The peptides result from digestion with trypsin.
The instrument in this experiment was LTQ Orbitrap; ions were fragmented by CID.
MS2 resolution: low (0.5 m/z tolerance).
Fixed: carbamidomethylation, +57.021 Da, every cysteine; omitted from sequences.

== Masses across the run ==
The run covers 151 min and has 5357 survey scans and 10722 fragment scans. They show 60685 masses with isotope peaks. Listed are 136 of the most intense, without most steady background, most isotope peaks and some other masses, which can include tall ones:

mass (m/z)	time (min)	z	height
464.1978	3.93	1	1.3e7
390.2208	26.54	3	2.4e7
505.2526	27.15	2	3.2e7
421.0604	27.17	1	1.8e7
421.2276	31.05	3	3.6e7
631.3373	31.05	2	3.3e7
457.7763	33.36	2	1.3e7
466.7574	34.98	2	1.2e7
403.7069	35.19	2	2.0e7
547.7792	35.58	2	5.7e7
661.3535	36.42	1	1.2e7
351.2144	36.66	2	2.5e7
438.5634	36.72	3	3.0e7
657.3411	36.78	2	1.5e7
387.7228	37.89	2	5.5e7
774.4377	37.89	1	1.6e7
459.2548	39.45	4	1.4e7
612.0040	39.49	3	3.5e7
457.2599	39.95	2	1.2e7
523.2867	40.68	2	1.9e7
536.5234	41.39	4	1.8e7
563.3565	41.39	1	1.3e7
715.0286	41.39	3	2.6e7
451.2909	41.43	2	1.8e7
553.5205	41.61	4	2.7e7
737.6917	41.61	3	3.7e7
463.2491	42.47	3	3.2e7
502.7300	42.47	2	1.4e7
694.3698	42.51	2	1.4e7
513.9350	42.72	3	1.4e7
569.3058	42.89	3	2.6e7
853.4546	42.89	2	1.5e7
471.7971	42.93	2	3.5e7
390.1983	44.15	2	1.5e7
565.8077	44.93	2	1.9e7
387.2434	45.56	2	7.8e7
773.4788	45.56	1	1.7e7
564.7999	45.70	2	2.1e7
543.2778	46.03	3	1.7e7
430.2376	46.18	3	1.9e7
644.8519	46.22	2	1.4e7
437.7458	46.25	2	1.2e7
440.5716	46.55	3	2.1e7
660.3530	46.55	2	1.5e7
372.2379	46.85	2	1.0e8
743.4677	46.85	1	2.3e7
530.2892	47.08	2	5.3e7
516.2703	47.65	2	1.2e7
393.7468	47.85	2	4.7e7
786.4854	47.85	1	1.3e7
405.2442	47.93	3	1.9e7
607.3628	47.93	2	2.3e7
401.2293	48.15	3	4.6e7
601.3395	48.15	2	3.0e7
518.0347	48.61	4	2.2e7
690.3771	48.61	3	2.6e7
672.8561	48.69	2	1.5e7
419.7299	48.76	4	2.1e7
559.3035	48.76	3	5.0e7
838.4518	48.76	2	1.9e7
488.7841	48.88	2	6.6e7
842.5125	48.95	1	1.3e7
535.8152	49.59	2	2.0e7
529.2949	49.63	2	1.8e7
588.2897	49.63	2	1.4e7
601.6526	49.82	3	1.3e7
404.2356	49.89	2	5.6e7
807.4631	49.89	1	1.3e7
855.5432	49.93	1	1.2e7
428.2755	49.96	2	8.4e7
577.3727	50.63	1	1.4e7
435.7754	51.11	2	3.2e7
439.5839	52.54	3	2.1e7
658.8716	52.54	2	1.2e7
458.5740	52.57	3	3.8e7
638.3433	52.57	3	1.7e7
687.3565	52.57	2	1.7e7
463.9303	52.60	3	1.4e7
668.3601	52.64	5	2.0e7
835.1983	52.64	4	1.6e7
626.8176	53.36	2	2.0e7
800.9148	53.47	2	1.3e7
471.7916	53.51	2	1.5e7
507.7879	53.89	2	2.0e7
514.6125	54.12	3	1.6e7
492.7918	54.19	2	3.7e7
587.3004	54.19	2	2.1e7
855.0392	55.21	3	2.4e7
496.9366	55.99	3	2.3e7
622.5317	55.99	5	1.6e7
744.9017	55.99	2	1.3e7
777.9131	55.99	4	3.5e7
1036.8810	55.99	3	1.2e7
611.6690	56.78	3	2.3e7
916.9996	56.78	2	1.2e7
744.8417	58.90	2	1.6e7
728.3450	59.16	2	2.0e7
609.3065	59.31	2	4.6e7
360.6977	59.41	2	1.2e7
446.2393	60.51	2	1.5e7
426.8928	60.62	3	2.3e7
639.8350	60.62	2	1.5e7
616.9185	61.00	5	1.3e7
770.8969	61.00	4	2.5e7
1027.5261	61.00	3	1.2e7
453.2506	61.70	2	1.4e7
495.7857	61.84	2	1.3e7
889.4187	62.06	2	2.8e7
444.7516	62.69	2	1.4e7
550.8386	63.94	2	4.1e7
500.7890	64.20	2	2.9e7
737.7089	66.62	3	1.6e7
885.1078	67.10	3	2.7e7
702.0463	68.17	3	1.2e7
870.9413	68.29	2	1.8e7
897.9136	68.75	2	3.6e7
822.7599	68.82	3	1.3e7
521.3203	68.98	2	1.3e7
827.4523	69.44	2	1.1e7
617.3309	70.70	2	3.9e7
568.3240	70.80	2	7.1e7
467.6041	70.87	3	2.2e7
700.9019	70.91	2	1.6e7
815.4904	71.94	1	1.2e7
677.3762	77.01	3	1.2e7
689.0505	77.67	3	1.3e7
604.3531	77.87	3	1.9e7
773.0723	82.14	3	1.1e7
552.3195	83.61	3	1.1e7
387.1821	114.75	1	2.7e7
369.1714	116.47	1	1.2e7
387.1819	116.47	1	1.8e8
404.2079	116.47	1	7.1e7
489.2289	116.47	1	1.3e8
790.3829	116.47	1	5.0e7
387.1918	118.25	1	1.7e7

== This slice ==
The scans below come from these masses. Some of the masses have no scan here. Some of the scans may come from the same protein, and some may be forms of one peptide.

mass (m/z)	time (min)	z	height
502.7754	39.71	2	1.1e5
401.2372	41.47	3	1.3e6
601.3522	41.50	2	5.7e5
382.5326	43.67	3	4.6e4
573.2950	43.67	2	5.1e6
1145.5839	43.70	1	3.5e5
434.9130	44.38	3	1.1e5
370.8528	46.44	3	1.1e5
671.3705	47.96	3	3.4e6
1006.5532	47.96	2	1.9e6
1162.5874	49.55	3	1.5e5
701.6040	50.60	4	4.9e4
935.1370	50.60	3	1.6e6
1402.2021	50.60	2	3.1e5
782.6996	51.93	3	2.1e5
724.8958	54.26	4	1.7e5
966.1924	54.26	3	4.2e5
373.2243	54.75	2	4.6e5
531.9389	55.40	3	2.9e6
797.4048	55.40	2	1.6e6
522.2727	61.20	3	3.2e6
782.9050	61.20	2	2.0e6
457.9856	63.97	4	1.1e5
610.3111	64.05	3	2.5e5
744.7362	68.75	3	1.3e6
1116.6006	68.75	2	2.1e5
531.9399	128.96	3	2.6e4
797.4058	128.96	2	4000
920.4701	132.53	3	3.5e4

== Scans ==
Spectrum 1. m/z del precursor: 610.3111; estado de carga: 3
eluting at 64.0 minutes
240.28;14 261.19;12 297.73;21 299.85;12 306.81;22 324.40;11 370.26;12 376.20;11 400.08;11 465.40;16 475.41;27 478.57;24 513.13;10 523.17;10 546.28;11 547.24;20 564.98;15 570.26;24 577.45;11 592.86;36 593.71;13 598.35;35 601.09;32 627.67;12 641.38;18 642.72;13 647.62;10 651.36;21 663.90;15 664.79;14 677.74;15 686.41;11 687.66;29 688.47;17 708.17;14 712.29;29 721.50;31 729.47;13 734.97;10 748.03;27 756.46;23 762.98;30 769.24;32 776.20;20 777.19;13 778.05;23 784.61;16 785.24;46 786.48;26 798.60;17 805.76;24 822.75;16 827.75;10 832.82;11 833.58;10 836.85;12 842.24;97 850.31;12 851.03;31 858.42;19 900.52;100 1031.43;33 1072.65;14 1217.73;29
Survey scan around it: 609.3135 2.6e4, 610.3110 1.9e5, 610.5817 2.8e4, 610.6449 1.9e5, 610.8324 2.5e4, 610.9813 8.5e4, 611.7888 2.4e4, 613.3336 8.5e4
Fragment annotation: 475.41 y4 | 306.81 y5++ | 798.60 y6 | 465.40 y7++ | 523.17 y8++ | 642.72 y11++ | 785.24 y13++ | 858.42 y14++ | 261.19 b2 | 546.28 b4 | 900.52 b8 | 1031.43 b9 | 1217.73 b10 | 677.74 b11++ | 721.50 b12++ | 778.05 b13++ | 842.24 b14++ | 370.26 y3-H2O
Proposed peptide: LFERPAADMWHSLQK (0.99)
Protein: Hydroxyacylglutathione hydrolase (gloB, A0A8G2MNG1)

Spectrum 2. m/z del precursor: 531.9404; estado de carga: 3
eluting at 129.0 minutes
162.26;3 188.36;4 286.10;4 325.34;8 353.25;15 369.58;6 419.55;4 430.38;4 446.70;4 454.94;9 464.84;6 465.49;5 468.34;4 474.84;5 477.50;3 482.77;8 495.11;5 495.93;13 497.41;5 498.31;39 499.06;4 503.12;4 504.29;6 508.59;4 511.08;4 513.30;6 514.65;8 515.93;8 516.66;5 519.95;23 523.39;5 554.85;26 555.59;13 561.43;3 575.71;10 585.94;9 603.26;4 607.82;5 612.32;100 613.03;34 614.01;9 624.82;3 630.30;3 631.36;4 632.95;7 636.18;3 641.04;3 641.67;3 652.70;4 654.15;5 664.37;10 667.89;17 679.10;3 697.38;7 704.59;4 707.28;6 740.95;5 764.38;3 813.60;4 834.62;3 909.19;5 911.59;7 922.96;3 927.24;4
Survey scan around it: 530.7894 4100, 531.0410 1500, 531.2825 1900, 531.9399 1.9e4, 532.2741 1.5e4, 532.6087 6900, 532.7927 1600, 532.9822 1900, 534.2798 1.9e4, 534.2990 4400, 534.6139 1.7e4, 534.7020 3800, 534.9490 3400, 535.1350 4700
Fragment annotation: 523.39 y5 | 454.94 y10++ | 498.31 y11++ | 554.85 y12++ | 612.32 y13++ | 697.38 y15++ | 353.25 b4-H2O
Proposed peptide: EAGIDLSAVAGSGPHGR (0.99)
Protein: Acetyltransferase component of pyruvate dehydrogenase complex (GUK36_27430, A0A6P0DNN9)

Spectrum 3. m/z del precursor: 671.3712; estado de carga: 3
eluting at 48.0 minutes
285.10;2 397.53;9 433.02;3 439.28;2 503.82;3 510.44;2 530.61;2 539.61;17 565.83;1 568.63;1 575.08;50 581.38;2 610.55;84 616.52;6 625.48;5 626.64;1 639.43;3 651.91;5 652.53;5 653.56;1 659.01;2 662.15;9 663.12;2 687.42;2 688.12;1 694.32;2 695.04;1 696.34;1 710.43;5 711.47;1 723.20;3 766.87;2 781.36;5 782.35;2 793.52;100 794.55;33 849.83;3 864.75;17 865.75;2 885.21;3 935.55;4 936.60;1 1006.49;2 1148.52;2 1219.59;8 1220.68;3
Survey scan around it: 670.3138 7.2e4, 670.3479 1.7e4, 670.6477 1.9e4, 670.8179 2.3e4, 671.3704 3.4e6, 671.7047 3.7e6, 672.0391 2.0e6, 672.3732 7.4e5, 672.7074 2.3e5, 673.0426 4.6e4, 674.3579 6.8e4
Fragment annotation: 625.48 y7 | 793.52 y9 | 397.53 y9++ | 433.02 y10++ | 616.52 y14++ | 651.91 y15++ | 687.42 y16++ | 723.20 y17++ | 864.75 y20++ | 639.43 b8 | 710.43 b9 | 781.36 b10 | 539.61 b13++ | 575.08 b14++ | 1219.59 b15 | 610.55 b15++ | 694.32 b17++ | 885.21 b22++ | 626.64 y7 isotope | 711.47 b9 isotope | 782.35 b10 isotope | 794.55 y9 isotope | 1220.68 b15 isotope
Proposed peptide: AAAAPVSAAAPQAAAPAPAAAAPK (0.99)
Protein: Acetyltransferase component of pyruvate dehydrogenase complex (GUK36_27430, A0A6P0DNN9)

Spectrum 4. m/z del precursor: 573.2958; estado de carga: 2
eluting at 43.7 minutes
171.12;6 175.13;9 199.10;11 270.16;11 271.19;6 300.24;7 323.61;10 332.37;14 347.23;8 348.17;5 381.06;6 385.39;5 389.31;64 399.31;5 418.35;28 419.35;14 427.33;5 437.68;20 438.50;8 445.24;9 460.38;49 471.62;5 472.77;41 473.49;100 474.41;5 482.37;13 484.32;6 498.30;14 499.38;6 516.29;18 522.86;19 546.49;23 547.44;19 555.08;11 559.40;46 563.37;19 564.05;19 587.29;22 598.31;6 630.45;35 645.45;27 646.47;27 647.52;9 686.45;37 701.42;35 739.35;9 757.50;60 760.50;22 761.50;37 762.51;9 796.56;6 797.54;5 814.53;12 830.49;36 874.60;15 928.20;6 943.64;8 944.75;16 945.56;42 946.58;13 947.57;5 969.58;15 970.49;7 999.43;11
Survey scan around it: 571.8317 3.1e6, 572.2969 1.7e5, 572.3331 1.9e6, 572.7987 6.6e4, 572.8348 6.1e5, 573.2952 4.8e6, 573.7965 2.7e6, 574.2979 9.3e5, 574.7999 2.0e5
Fragment annotation: 332.37 y4 | 389.31 y5 | 460.38 y6 | 559.40 y7 | 630.45 y8 | 701.42 y9 | 830.49 y10 | 943.64 y11 | 445.24 b4 | 516.29 b5 | 587.29 b6 | 686.45 b7 | 757.50 b8 | 814.53 b9 | 999.43 b12 | 427.33 b4-H2O | 498.30 b5-H2O | 739.35 b8-H2O | 796.56 b9-H2O | 175.13 a2 | 499.38 b5-H2O isotope
Proposed peptide: SDIEAAVAGGGAK (0.99)
Protein: Acetyltransferase component of pyruvate dehydrogenase complex (GUK36_27430, A0A6P0DNN9)

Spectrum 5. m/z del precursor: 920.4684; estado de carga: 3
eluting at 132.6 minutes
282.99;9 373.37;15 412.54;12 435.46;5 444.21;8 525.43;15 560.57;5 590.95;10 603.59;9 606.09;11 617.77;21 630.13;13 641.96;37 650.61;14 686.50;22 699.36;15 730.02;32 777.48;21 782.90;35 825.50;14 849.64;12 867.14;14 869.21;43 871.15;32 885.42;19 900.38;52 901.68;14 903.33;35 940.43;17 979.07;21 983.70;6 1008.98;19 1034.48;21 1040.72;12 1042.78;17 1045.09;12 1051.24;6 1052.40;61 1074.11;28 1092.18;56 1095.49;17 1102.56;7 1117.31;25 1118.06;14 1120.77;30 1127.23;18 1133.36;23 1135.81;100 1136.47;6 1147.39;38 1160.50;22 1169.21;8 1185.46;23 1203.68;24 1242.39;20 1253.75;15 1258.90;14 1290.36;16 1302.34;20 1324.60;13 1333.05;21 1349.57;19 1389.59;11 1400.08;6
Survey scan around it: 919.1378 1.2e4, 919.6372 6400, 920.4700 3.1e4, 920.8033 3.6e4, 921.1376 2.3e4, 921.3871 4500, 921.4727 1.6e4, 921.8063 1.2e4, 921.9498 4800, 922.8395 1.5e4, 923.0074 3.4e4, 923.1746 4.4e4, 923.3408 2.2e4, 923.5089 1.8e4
Fragment annotation: no ion series assigned
Proposed peptide: unassigned

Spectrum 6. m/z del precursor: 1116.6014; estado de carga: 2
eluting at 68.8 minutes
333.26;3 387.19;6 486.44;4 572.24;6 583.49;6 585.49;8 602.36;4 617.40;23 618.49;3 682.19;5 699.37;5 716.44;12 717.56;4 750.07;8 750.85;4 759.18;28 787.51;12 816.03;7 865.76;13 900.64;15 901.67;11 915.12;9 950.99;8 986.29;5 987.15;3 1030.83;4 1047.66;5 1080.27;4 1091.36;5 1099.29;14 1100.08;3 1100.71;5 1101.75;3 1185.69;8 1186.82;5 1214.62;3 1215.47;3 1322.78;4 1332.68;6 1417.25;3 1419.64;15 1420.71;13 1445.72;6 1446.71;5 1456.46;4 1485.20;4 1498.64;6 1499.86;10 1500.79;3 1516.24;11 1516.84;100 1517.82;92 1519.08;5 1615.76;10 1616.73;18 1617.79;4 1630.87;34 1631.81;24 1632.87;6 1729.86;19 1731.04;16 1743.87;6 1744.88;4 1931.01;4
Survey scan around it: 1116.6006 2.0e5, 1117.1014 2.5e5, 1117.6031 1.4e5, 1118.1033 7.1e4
Fragment annotation: 617.40 y6 | 787.51 y8 | 900.64 y9 | 1185.69 y12 | 1322.78 y13 | 1419.64 y14 | 1516.84 y15 | 1630.87 y16 | 816.03 y16++ | 1729.86 y17 | 865.76 y17++ | 915.12 y18++ | 950.99 y19++ | 986.29 y20++ | 333.26 b3 | 602.36 b6 | 1047.66 b10 | 1332.68 b13 | 1445.72 b14 | 1615.76 b16 | 1743.87 b18 | 387.19 b4-NH3 | 486.44 b5-NH3 | 585.49 b6-NH3 | 1100.71 b11-H2O | 716.44 y7 or b7 | 759.18 y15++ or b15++ | 1499.86 b15-NH3 or y15-NH3 | 618.49 y6 isotope | 901.67 y9 isotope | 1101.75 b11-H2O isotope | 1186.82 y12 isotope | 1420.71 y14 isotope | 1446.71 b14 isotope | 1517.82 y15 isotope | 1631.81 y16 isotope | 1731.04 y17 isotope | 1744.88 b18 isotope
Proposed peptide: NFAAVVNPPHATILAVGAGEQR (0.99)
Protein: Acetyltransferase component of pyruvate dehydrogenase complex (GUK36_27430, A0A6P0DNN9)

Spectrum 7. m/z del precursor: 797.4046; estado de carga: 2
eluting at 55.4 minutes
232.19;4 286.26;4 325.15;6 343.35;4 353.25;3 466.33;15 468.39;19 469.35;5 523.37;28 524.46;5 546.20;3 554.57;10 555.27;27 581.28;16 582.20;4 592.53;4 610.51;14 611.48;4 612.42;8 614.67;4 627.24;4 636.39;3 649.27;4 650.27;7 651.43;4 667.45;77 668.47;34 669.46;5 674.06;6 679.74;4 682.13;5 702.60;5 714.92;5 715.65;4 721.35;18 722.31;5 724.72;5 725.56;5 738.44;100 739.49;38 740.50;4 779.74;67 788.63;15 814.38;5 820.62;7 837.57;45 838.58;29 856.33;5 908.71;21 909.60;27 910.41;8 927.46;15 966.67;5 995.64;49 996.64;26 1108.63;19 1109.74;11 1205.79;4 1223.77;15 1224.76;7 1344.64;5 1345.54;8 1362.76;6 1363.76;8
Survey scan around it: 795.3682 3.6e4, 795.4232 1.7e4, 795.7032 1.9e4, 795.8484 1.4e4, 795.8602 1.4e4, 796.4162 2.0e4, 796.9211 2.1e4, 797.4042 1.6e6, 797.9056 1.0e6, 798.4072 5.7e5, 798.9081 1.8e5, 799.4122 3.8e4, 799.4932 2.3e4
The same neutral mass as scan 2, in a different charge state, but 74 min earlier. Recurring here: that scan's y5, y12++ and y13++.
Fragment annotation: 232.19 y2 | 466.33 y4 | 523.37 y5 | 610.51 y6 | 667.45 y7 | 738.44 y8 | 837.57 y9 | 908.71 y10 | 995.64 y11 | 1108.63 y12 | 555.27 y12++ | 1223.77 y13 | 612.42 y13++ | 927.46 b10 | 1362.76 b15 | 1205.79 y13-H2O | 353.25 b4-H2O | 468.39 b5-H2O | 581.28 b6-H2O | 909.60 b10-H2O | 966.67 b11-H2O | 343.35 a4 | 788.63 precursor-H2O++ | 524.46 y5 isotope | 582.20 b6-H2O isotope | 611.48 y6 isotope | 668.47 y7 isotope | 739.49 y8 isotope | 910.41 b10-H2O isotope | 996.64 y11 isotope | 1109.74 y12 isotope | 1224.76 y13 isotope
Proposed peptide: EAGIDLSAVAGSGPHGR (0.99)
Protein: Acetyltransferase component of pyruvate dehydrogenase complex (GUK36_27430, A0A6P0DNN9)

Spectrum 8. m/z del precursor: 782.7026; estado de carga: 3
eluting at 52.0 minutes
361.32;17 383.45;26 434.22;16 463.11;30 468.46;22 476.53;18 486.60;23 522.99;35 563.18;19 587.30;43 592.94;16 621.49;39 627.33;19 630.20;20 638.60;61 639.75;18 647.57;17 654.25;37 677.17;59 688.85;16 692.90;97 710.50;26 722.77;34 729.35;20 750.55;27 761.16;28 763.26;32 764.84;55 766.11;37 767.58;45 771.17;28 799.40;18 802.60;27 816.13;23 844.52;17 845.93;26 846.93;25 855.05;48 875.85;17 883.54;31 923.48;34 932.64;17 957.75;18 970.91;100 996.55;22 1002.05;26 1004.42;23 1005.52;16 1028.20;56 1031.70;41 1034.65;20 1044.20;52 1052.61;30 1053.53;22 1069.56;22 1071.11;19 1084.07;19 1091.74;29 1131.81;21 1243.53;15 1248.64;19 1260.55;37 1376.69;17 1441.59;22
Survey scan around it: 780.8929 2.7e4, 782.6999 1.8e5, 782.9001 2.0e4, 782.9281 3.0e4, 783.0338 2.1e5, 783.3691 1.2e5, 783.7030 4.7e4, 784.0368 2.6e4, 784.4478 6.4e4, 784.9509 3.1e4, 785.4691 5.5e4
Fragment annotation: 638.60 y6 | 883.54 y8 | 970.91 y9 | 1069.56 y10 | 875.85 y17++ | 468.46 b4 | 855.05 b16++ | 1091.74 b21-H2O++
Proposed peptide: LKPEEYQGGTSSVSNMGM(ox)MGVK (0.80); or LKPEEYQGGTSSVSNMGMM(ox)GVK (0.15)
The fragments leave the site open.
Protein: Acetyltransferase component of pyruvate dehydrogenase complex (GUK36_27430, A0A6P0DNN9)

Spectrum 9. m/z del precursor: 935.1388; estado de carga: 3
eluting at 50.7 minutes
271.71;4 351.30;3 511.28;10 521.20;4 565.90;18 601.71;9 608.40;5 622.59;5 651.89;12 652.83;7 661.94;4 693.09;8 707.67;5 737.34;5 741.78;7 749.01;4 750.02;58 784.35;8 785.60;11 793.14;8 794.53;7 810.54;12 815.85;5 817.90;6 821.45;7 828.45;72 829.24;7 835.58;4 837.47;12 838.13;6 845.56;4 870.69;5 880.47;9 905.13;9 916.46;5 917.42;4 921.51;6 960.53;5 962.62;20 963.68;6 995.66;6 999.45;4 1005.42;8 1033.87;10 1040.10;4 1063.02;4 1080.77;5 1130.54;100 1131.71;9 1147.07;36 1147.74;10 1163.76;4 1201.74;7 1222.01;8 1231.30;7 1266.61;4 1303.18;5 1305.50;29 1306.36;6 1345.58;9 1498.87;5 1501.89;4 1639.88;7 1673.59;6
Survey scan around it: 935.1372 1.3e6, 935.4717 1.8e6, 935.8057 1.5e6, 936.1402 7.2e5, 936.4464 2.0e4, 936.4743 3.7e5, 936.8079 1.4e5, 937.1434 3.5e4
Fragment annotation: 521.20 y5 | 794.53 y8 | 962.62 y10 | 1033.87 y11 | 1130.54 y12 | 565.90 y12++ | 1201.74 y13 | 601.71 y13++ | 651.89 y14++ | 1498.87 y16 | 750.02 y16++ | 785.60 y17++ | 905.13 y20++ | 1063.02 y23++ | 1147.07 y25++ | 1231.30 y27++ | 1266.61 y28++ | 511.28 b6 | 995.66 b11 | 1163.76 b13 | 1305.50 b15 | 1501.89 b17 | 837.47 b19++ | 921.51 b21++ | 1005.42 b23++ | 793.14 b18-H2O++ | 828.45 b19-H2O++ | 1040.10 b24-H2O++ | 693.09 b16-H2O++ or y15-NH3++ | 963.68 y10 isotope | 1131.71 y12 isotope
Proposed peptide: AEAAPAPAQSTPAAAPVTAPAPASVSSDGSR (0.99)
Protein: Acetyltransferase component of pyruvate dehydrogenase complex (GUK36_27430, A0A6P0DNN9)

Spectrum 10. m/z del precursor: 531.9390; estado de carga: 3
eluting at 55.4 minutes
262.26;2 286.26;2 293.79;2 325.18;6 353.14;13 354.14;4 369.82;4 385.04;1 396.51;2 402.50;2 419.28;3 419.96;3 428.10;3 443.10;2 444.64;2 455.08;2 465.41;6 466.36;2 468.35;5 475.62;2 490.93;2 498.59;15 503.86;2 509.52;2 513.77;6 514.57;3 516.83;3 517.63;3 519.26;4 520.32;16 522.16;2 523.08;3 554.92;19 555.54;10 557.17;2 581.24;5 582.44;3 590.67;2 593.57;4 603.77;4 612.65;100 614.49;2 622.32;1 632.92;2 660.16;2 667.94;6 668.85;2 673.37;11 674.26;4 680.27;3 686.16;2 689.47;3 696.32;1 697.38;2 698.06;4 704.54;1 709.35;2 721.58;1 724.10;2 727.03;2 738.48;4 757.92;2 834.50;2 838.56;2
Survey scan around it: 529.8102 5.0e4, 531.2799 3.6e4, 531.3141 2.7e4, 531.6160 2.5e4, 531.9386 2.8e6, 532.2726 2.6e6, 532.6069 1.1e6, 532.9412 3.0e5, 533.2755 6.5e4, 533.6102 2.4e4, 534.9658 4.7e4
Same neutral mass as scan 7, in a different charge state and at about the same time. Recurring here: that scan's y8, y12++ and y13++.
Fragment annotation: 738.48 y8 | 369.82 y8++ | 419.28 y9++ | 498.59 y11++ | 554.92 y12++ | 612.65 y13++ | 697.38 y15++ | 353.14 b4-H2O | 354.14 b4-H2O isotope
Proposed peptide: EAGIDLSAVAGSGPHGR (0.99)
Protein: Acetyltransferase component of pyruvate dehydrogenase complex (GUK36_27430, A0A6P0DNN9)

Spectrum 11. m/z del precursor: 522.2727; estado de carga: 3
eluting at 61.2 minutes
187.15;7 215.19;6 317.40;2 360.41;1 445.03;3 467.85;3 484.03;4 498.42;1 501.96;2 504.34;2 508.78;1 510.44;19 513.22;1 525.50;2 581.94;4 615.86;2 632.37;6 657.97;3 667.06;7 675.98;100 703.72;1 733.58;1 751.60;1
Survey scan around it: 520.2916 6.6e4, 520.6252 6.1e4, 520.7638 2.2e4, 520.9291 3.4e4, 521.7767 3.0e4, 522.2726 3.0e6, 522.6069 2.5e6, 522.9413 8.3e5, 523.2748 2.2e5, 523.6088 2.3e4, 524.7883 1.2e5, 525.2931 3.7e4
Fragment annotation: 581.94 y10++ | 632.37 y11++ | 675.98 y12++ | 215.19 b2 | 667.06 y12-H2O++
Proposed peptide: TLSTISNEMRDLGK (0.90)
Protein: Acetyltransferase component of pyruvate dehydrogenase complex (GUK36_27430, A0A6P0DNN9)

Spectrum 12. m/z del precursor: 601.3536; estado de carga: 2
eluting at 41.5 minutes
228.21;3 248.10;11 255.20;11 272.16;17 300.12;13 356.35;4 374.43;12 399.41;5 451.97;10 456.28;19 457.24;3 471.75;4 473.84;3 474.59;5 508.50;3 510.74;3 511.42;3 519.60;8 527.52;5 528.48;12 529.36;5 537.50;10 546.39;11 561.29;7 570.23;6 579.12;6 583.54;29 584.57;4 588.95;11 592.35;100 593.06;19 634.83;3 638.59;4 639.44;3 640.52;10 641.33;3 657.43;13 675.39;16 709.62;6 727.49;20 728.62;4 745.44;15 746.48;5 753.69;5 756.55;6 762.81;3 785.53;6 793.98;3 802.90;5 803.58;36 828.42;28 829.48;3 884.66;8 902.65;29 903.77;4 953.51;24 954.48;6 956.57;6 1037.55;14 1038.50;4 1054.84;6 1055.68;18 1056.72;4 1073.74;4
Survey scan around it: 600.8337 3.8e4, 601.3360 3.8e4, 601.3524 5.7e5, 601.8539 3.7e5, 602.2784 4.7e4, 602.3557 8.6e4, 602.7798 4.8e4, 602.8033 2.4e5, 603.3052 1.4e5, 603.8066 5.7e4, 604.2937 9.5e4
Fragment annotation: 374.43 y3 | 546.39 y5 | 675.39 y6 | 803.58 y7 | 902.65 y8 | 451.97 y8++ | 508.50 y9++ | 300.12 b2 | 399.41 b3 | 527.52 b4 | 828.42 b7 | 956.57 b8 | 1055.68 b9 | 228.21 y2-H2O | 356.35 y3-H2O | 657.43 y6-H2O | 785.53 y7-H2O | 884.66 y8-H2O | 1037.55 b9-H2O | 272.16 a2 | 528.48 b9++ or y5-H2O | 592.35 precursor-H2O++ | 829.48 b7 isotope | 903.77 y8 isotope | 1038.50 b9-H2O isotope | 1056.72 b9 isotope
Proposed peptide: WLVKEGDKVK (0.99)
Protein: Acetyltransferase component of pyruvate dehydrogenase complex (GUK36_27430, A0A6P0DNN9)

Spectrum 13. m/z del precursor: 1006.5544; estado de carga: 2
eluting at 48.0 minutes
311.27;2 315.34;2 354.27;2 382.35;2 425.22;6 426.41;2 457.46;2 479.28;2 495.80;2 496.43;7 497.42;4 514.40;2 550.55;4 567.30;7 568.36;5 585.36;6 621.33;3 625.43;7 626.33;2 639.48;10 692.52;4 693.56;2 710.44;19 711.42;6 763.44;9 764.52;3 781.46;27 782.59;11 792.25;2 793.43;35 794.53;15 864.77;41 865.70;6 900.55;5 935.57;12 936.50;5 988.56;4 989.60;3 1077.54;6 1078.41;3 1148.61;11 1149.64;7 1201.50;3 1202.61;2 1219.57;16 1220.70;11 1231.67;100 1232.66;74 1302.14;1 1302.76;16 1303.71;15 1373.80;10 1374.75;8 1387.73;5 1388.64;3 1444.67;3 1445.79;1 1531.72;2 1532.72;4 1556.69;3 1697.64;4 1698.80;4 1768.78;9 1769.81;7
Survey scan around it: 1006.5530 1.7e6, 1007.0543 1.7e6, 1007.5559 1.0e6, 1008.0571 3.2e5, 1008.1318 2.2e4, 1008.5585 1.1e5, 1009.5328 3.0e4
Same neutral mass as scan 3, at another charge and at about the same time. Recurring here: scan 3's b8, b9, b10, b15, y7, y9 and y20++.
Fragment annotation: 315.34 y3 | 625.43 y7 | 793.43 y9 | 935.57 y11 | 1231.67 y14 | 1302.76 y15 | 1373.80 y16 | 1531.72 y18 | 864.77 y20++ | 639.48 b8 | 710.44 b9 | 781.46 b10 | 1077.54 b13 | 1148.61 b14 | 1219.57 b15 | 1387.73 b17 | 1768.78 b22 | 621.33 b8-H2O | 692.52 b9-H2O | 763.44 b10-H2O | 354.27 a5 | 626.33 y7 isotope | 693.56 b9-H2O isotope | 711.42 b9 isotope | 764.52 b10-H2O isotope | 782.59 b10 isotope | 794.53 y9 isotope | 936.50 y11 isotope | 1078.41 b13 isotope | 1149.64 b14 isotope | 1220.70 b15 isotope | 1232.66 y14 isotope | 1303.71 y15 isotope | 1374.75 y16 isotope | 1388.64 b17 isotope | 1769.81 b22 isotope
Proposed peptide: AAAAPVSAAAPQAAAPAPAAAAPK (0.99)
Protein: Acetyltransferase component of pyruvate dehydrogenase complex (GUK36_27430, A0A6P0DNN9)

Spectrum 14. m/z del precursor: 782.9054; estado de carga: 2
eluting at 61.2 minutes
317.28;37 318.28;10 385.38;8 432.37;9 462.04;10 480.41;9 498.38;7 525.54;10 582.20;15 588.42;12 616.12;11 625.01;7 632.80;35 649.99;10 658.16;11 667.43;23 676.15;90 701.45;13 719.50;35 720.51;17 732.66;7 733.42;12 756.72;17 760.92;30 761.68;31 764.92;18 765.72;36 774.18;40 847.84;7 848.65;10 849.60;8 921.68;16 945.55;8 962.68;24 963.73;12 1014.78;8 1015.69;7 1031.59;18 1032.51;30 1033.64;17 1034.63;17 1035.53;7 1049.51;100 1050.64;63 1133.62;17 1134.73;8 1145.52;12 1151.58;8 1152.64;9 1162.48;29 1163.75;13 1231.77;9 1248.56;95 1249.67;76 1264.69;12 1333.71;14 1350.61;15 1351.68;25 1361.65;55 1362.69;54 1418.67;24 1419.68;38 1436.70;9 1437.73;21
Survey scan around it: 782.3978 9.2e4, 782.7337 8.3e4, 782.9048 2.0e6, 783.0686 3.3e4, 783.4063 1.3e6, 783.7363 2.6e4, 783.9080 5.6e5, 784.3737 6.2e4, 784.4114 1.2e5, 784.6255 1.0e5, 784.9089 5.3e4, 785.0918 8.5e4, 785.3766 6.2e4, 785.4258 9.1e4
Fragment annotation: 317.28 y3 | 432.37 y4 | 588.42 y5 | 719.50 y6 | 1049.51 y9 | 525.54 y9++ | 1162.48 y10 | 632.80 y11++ | 1350.61 y12 | 676.15 y12++ | 732.66 y13++ | 1133.62 b10 | 1248.56 b11 | 625.01 b11++ | 1361.65 b12 | 1418.67 b13 | 945.55 y8-NH3 | 1032.51 y9-NH3 | 498.38 b5-H2O | 1333.71 a12 or y12-NH3 | 774.18 precursor-H2O++ | 720.51 y6 isotope | 1033.64 y9-NH3 isotope | 1050.64 y9 isotope | 1134.73 b10 isotope | 1249.67 b11 isotope | 1362.69 b12 isotope
Proposed peptide: TLSTISNEMRDLGK (0.99)
Protein: Acetyltransferase component of pyruvate dehydrogenase complex (GUK36_27430, A0A6P0DNN9)

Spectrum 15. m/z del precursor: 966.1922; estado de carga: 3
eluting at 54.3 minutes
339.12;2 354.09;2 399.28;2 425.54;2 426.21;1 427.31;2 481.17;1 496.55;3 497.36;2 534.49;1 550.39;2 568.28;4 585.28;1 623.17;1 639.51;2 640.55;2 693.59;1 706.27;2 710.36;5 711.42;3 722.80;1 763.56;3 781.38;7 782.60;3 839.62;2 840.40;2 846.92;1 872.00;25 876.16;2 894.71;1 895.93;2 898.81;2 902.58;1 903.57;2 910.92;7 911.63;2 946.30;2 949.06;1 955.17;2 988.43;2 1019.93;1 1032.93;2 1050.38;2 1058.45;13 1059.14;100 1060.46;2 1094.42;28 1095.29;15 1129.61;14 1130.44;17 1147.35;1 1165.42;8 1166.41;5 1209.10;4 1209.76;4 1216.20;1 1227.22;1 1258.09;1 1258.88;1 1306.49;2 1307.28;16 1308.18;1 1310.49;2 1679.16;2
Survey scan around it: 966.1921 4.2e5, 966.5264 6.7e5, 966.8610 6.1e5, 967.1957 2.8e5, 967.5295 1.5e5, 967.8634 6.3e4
Relative to scan 13, this peptide measures about 884.46 Da heavier. The peaks in common include scan 13's b8, b9 and b10.
Fragment annotation: 839.62 y18++ | 910.92 y20++ | 1058.45 y23++ | 706.27 y23+++ | 1094.42 y24++ | 1129.61 y25++ | 1165.42 y26++ | 1209.10 y27++ | 1306.49 y29++ | 568.28 b7 | 639.51 b8 | 710.36 b9 | 781.38 b10 | 763.56 b10-H2O | 1130.44 b14-H2O | 840.40 b21-H2O++ | 876.16 b22-H2O++ | 711.42 b9 isotope
Proposed peptide: AAAAPVSAAAPQAAAPAPAAAAPKGASEEAVLK (0.90)
Protein: Acetyltransferase component of pyruvate dehydrogenase complex (GUK36_27430, A0A6P0DNN9)

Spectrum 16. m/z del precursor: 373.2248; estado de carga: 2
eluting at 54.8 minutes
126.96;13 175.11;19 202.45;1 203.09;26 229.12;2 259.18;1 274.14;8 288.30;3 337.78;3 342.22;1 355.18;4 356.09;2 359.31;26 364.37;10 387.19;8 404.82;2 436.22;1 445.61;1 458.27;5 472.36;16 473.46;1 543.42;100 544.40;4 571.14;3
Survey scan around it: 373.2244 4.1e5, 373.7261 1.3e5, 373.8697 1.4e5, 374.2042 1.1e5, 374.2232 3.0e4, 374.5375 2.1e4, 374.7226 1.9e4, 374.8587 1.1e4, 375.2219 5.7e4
Fragment annotation: 288.30 y2 | 359.31 y3 | 472.36 y4 | 543.42 y5 | 337.78 y6++ | 203.09 b2 | 274.14 b3 | 387.19 b4 | 458.27 b5 | 175.11 y1 or a2 | 364.37 precursor-H2O++ | 473.46 y4 isotope | 544.40 y5 isotope
Proposed peptide: AMALALR (0.99)
Protein: Acetyltransferase component of pyruvate dehydrogenase complex (GUK36_27430, A0A6P0DNN9)

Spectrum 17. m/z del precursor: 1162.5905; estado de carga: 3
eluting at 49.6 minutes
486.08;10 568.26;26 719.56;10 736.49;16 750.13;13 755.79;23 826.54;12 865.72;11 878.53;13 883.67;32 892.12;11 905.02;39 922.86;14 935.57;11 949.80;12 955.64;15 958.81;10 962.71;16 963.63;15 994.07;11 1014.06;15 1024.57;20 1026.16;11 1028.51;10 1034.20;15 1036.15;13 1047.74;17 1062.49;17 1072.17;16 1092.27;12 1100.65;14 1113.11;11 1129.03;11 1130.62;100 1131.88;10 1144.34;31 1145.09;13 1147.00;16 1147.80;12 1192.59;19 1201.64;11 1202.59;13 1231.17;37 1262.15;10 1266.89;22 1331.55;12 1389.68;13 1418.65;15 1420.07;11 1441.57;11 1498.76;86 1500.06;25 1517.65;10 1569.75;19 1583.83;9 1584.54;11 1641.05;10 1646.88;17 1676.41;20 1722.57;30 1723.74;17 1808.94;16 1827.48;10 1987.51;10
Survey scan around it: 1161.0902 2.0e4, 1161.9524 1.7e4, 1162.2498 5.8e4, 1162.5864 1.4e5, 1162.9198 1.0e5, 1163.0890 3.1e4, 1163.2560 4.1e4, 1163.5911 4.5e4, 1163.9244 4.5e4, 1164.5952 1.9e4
Fragment annotation: 1130.62 y12 | 1201.64 y13 | 1498.76 y16 | 750.13 y16++ | 1569.75 y17 | 1808.94 y20 | 905.02 y20++ | 955.64 y21++ | 1147.00 y25++ | 1231.17 y27++ | 1266.89 y28++ | 1024.57 b12 | 1192.59 b14 | 922.86 b21++ | 958.81 b22++ | 994.07 b23++ | 1092.27 b25++ | 1262.15 b29++ | 1389.68 b32++ | 1583.83 b36++ | 878.53 b20-H2O++ | 1646.88 b38-H2O++
Proposed peptide: ADGAAAPKAEAAPAPAQSTPAAAPVTAPAPASVSSDGSR picked at isotope +1 (0.90)
Protein: Acetyltransferase component of pyruvate dehydrogenase complex (GUK36_27430, A0A6P0DNN9)

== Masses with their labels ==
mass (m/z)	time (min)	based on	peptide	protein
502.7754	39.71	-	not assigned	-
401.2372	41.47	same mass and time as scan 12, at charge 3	WLVKEGDKVK	Acetyltransferase component of pyruvate dehydrogenase complex (A0A6P0DNN9)
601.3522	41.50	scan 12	WLVKEGDKVK	Acetyltransferase component of pyruvate dehydrogenase complex (A0A6P0DNN9)
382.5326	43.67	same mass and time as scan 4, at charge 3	SDIEAAVAGGGAK	Acetyltransferase component of pyruvate dehydrogenase complex (A0A6P0DNN9)
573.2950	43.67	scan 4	SDIEAAVAGGGAK	Acetyltransferase component of pyruvate dehydrogenase complex (A0A6P0DNN9)
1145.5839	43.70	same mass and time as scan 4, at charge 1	SDIEAAVAGGGAK	Acetyltransferase component of pyruvate dehydrogenase complex (A0A6P0DNN9)
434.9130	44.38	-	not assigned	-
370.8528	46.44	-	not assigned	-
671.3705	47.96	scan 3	AAAAPVSAAAPQAAAPAPAAAAPK	Acetyltransferase component of pyruvate dehydrogenase complex (A0A6P0DNN9)
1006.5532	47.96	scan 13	AAAAPVSAAAPQAAAPAPAAAAPK	Acetyltransferase component of pyruvate dehydrogenase complex (A0A6P0DNN9)
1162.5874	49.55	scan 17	ADGAAAPKAEAAPAPAQSTPAAAPVTAPAPASVSSDGSR picked at isotope +1	Acetyltransferase component of pyruvate dehydrogenase complex (A0A6P0DNN9)
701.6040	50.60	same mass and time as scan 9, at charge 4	AEAAPAPAQSTPAAAPVTAPAPASVSSDGSR	Acetyltransferase component of pyruvate dehydrogenase complex (A0A6P0DNN9)
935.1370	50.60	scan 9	AEAAPAPAQSTPAAAPVTAPAPASVSSDGSR	Acetyltransferase component of pyruvate dehydrogenase complex (A0A6P0DNN9)
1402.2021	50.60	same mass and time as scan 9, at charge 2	AEAAPAPAQSTPAAAPVTAPAPASVSSDGSR	Acetyltransferase component of pyruvate dehydrogenase complex (A0A6P0DNN9)
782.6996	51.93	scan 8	LKPEEYQGGTSSVSNMGM(ox)MGVK (site uncertain)	Acetyltransferase component of pyruvate dehydrogenase complex (A0A6P0DNN9)
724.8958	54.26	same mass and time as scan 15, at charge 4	AAAAPVSAAAPQAAAPAPAAAAPKGASEEAVLK	Acetyltransferase component of pyruvate dehydrogenase complex (A0A6P0DNN9)
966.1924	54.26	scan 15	AAAAPVSAAAPQAAAPAPAAAAPKGASEEAVLK	Acetyltransferase component of pyruvate dehydrogenase complex (A0A6P0DNN9)
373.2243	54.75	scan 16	AMALALR	Acetyltransferase component of pyruvate dehydrogenase complex (A0A6P0DNN9)
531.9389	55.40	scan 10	EAGIDLSAVAGSGPHGR	Acetyltransferase component of pyruvate dehydrogenase complex (A0A6P0DNN9)
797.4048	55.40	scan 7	EAGIDLSAVAGSGPHGR	Acetyltransferase component of pyruvate dehydrogenase complex (A0A6P0DNN9)
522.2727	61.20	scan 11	TLSTISNEMRDLGK	Acetyltransferase component of pyruvate dehydrogenase complex (A0A6P0DNN9)
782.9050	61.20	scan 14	TLSTISNEMRDLGK	Acetyltransferase component of pyruvate dehydrogenase complex (A0A6P0DNN9)
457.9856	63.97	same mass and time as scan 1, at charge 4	LFERPAADMWHSLQK	gloB
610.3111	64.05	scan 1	LFERPAADMWHSLQK	gloB
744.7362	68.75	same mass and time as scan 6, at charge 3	NFAAVVNPPHATILAVGAGEQR	Acetyltransferase component of pyruvate dehydrogenase complex (A0A6P0DNN9)
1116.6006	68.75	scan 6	NFAAVVNPPHATILAVGAGEQR	Acetyltransferase component of pyruvate dehydrogenase complex (A0A6P0DNN9)
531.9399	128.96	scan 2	EAGIDLSAVAGSGPHGR	Acetyltransferase component of pyruvate dehydrogenase complex (A0A6P0DNN9)
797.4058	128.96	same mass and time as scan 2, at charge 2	EAGIDLSAVAGSGPHGR	Acetyltransferase component of pyruvate dehydrogenase complex (A0A6P0DNN9)
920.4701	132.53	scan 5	not assigned	-

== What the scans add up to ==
- Scans 2, 3, 4, 6, 7, 8, 9, 10, 11, 12, 13, 14, 15, 16 and 17: 11 peptides of Acetyltransferase component of pyruvate dehydrogenase complex (GUK36_27430, A0A6P0DNN9). These scans cover residues 22-31, 100-138, 151-167, 171-216, 291-297, 341-354 and 361-404 of its 453 residues.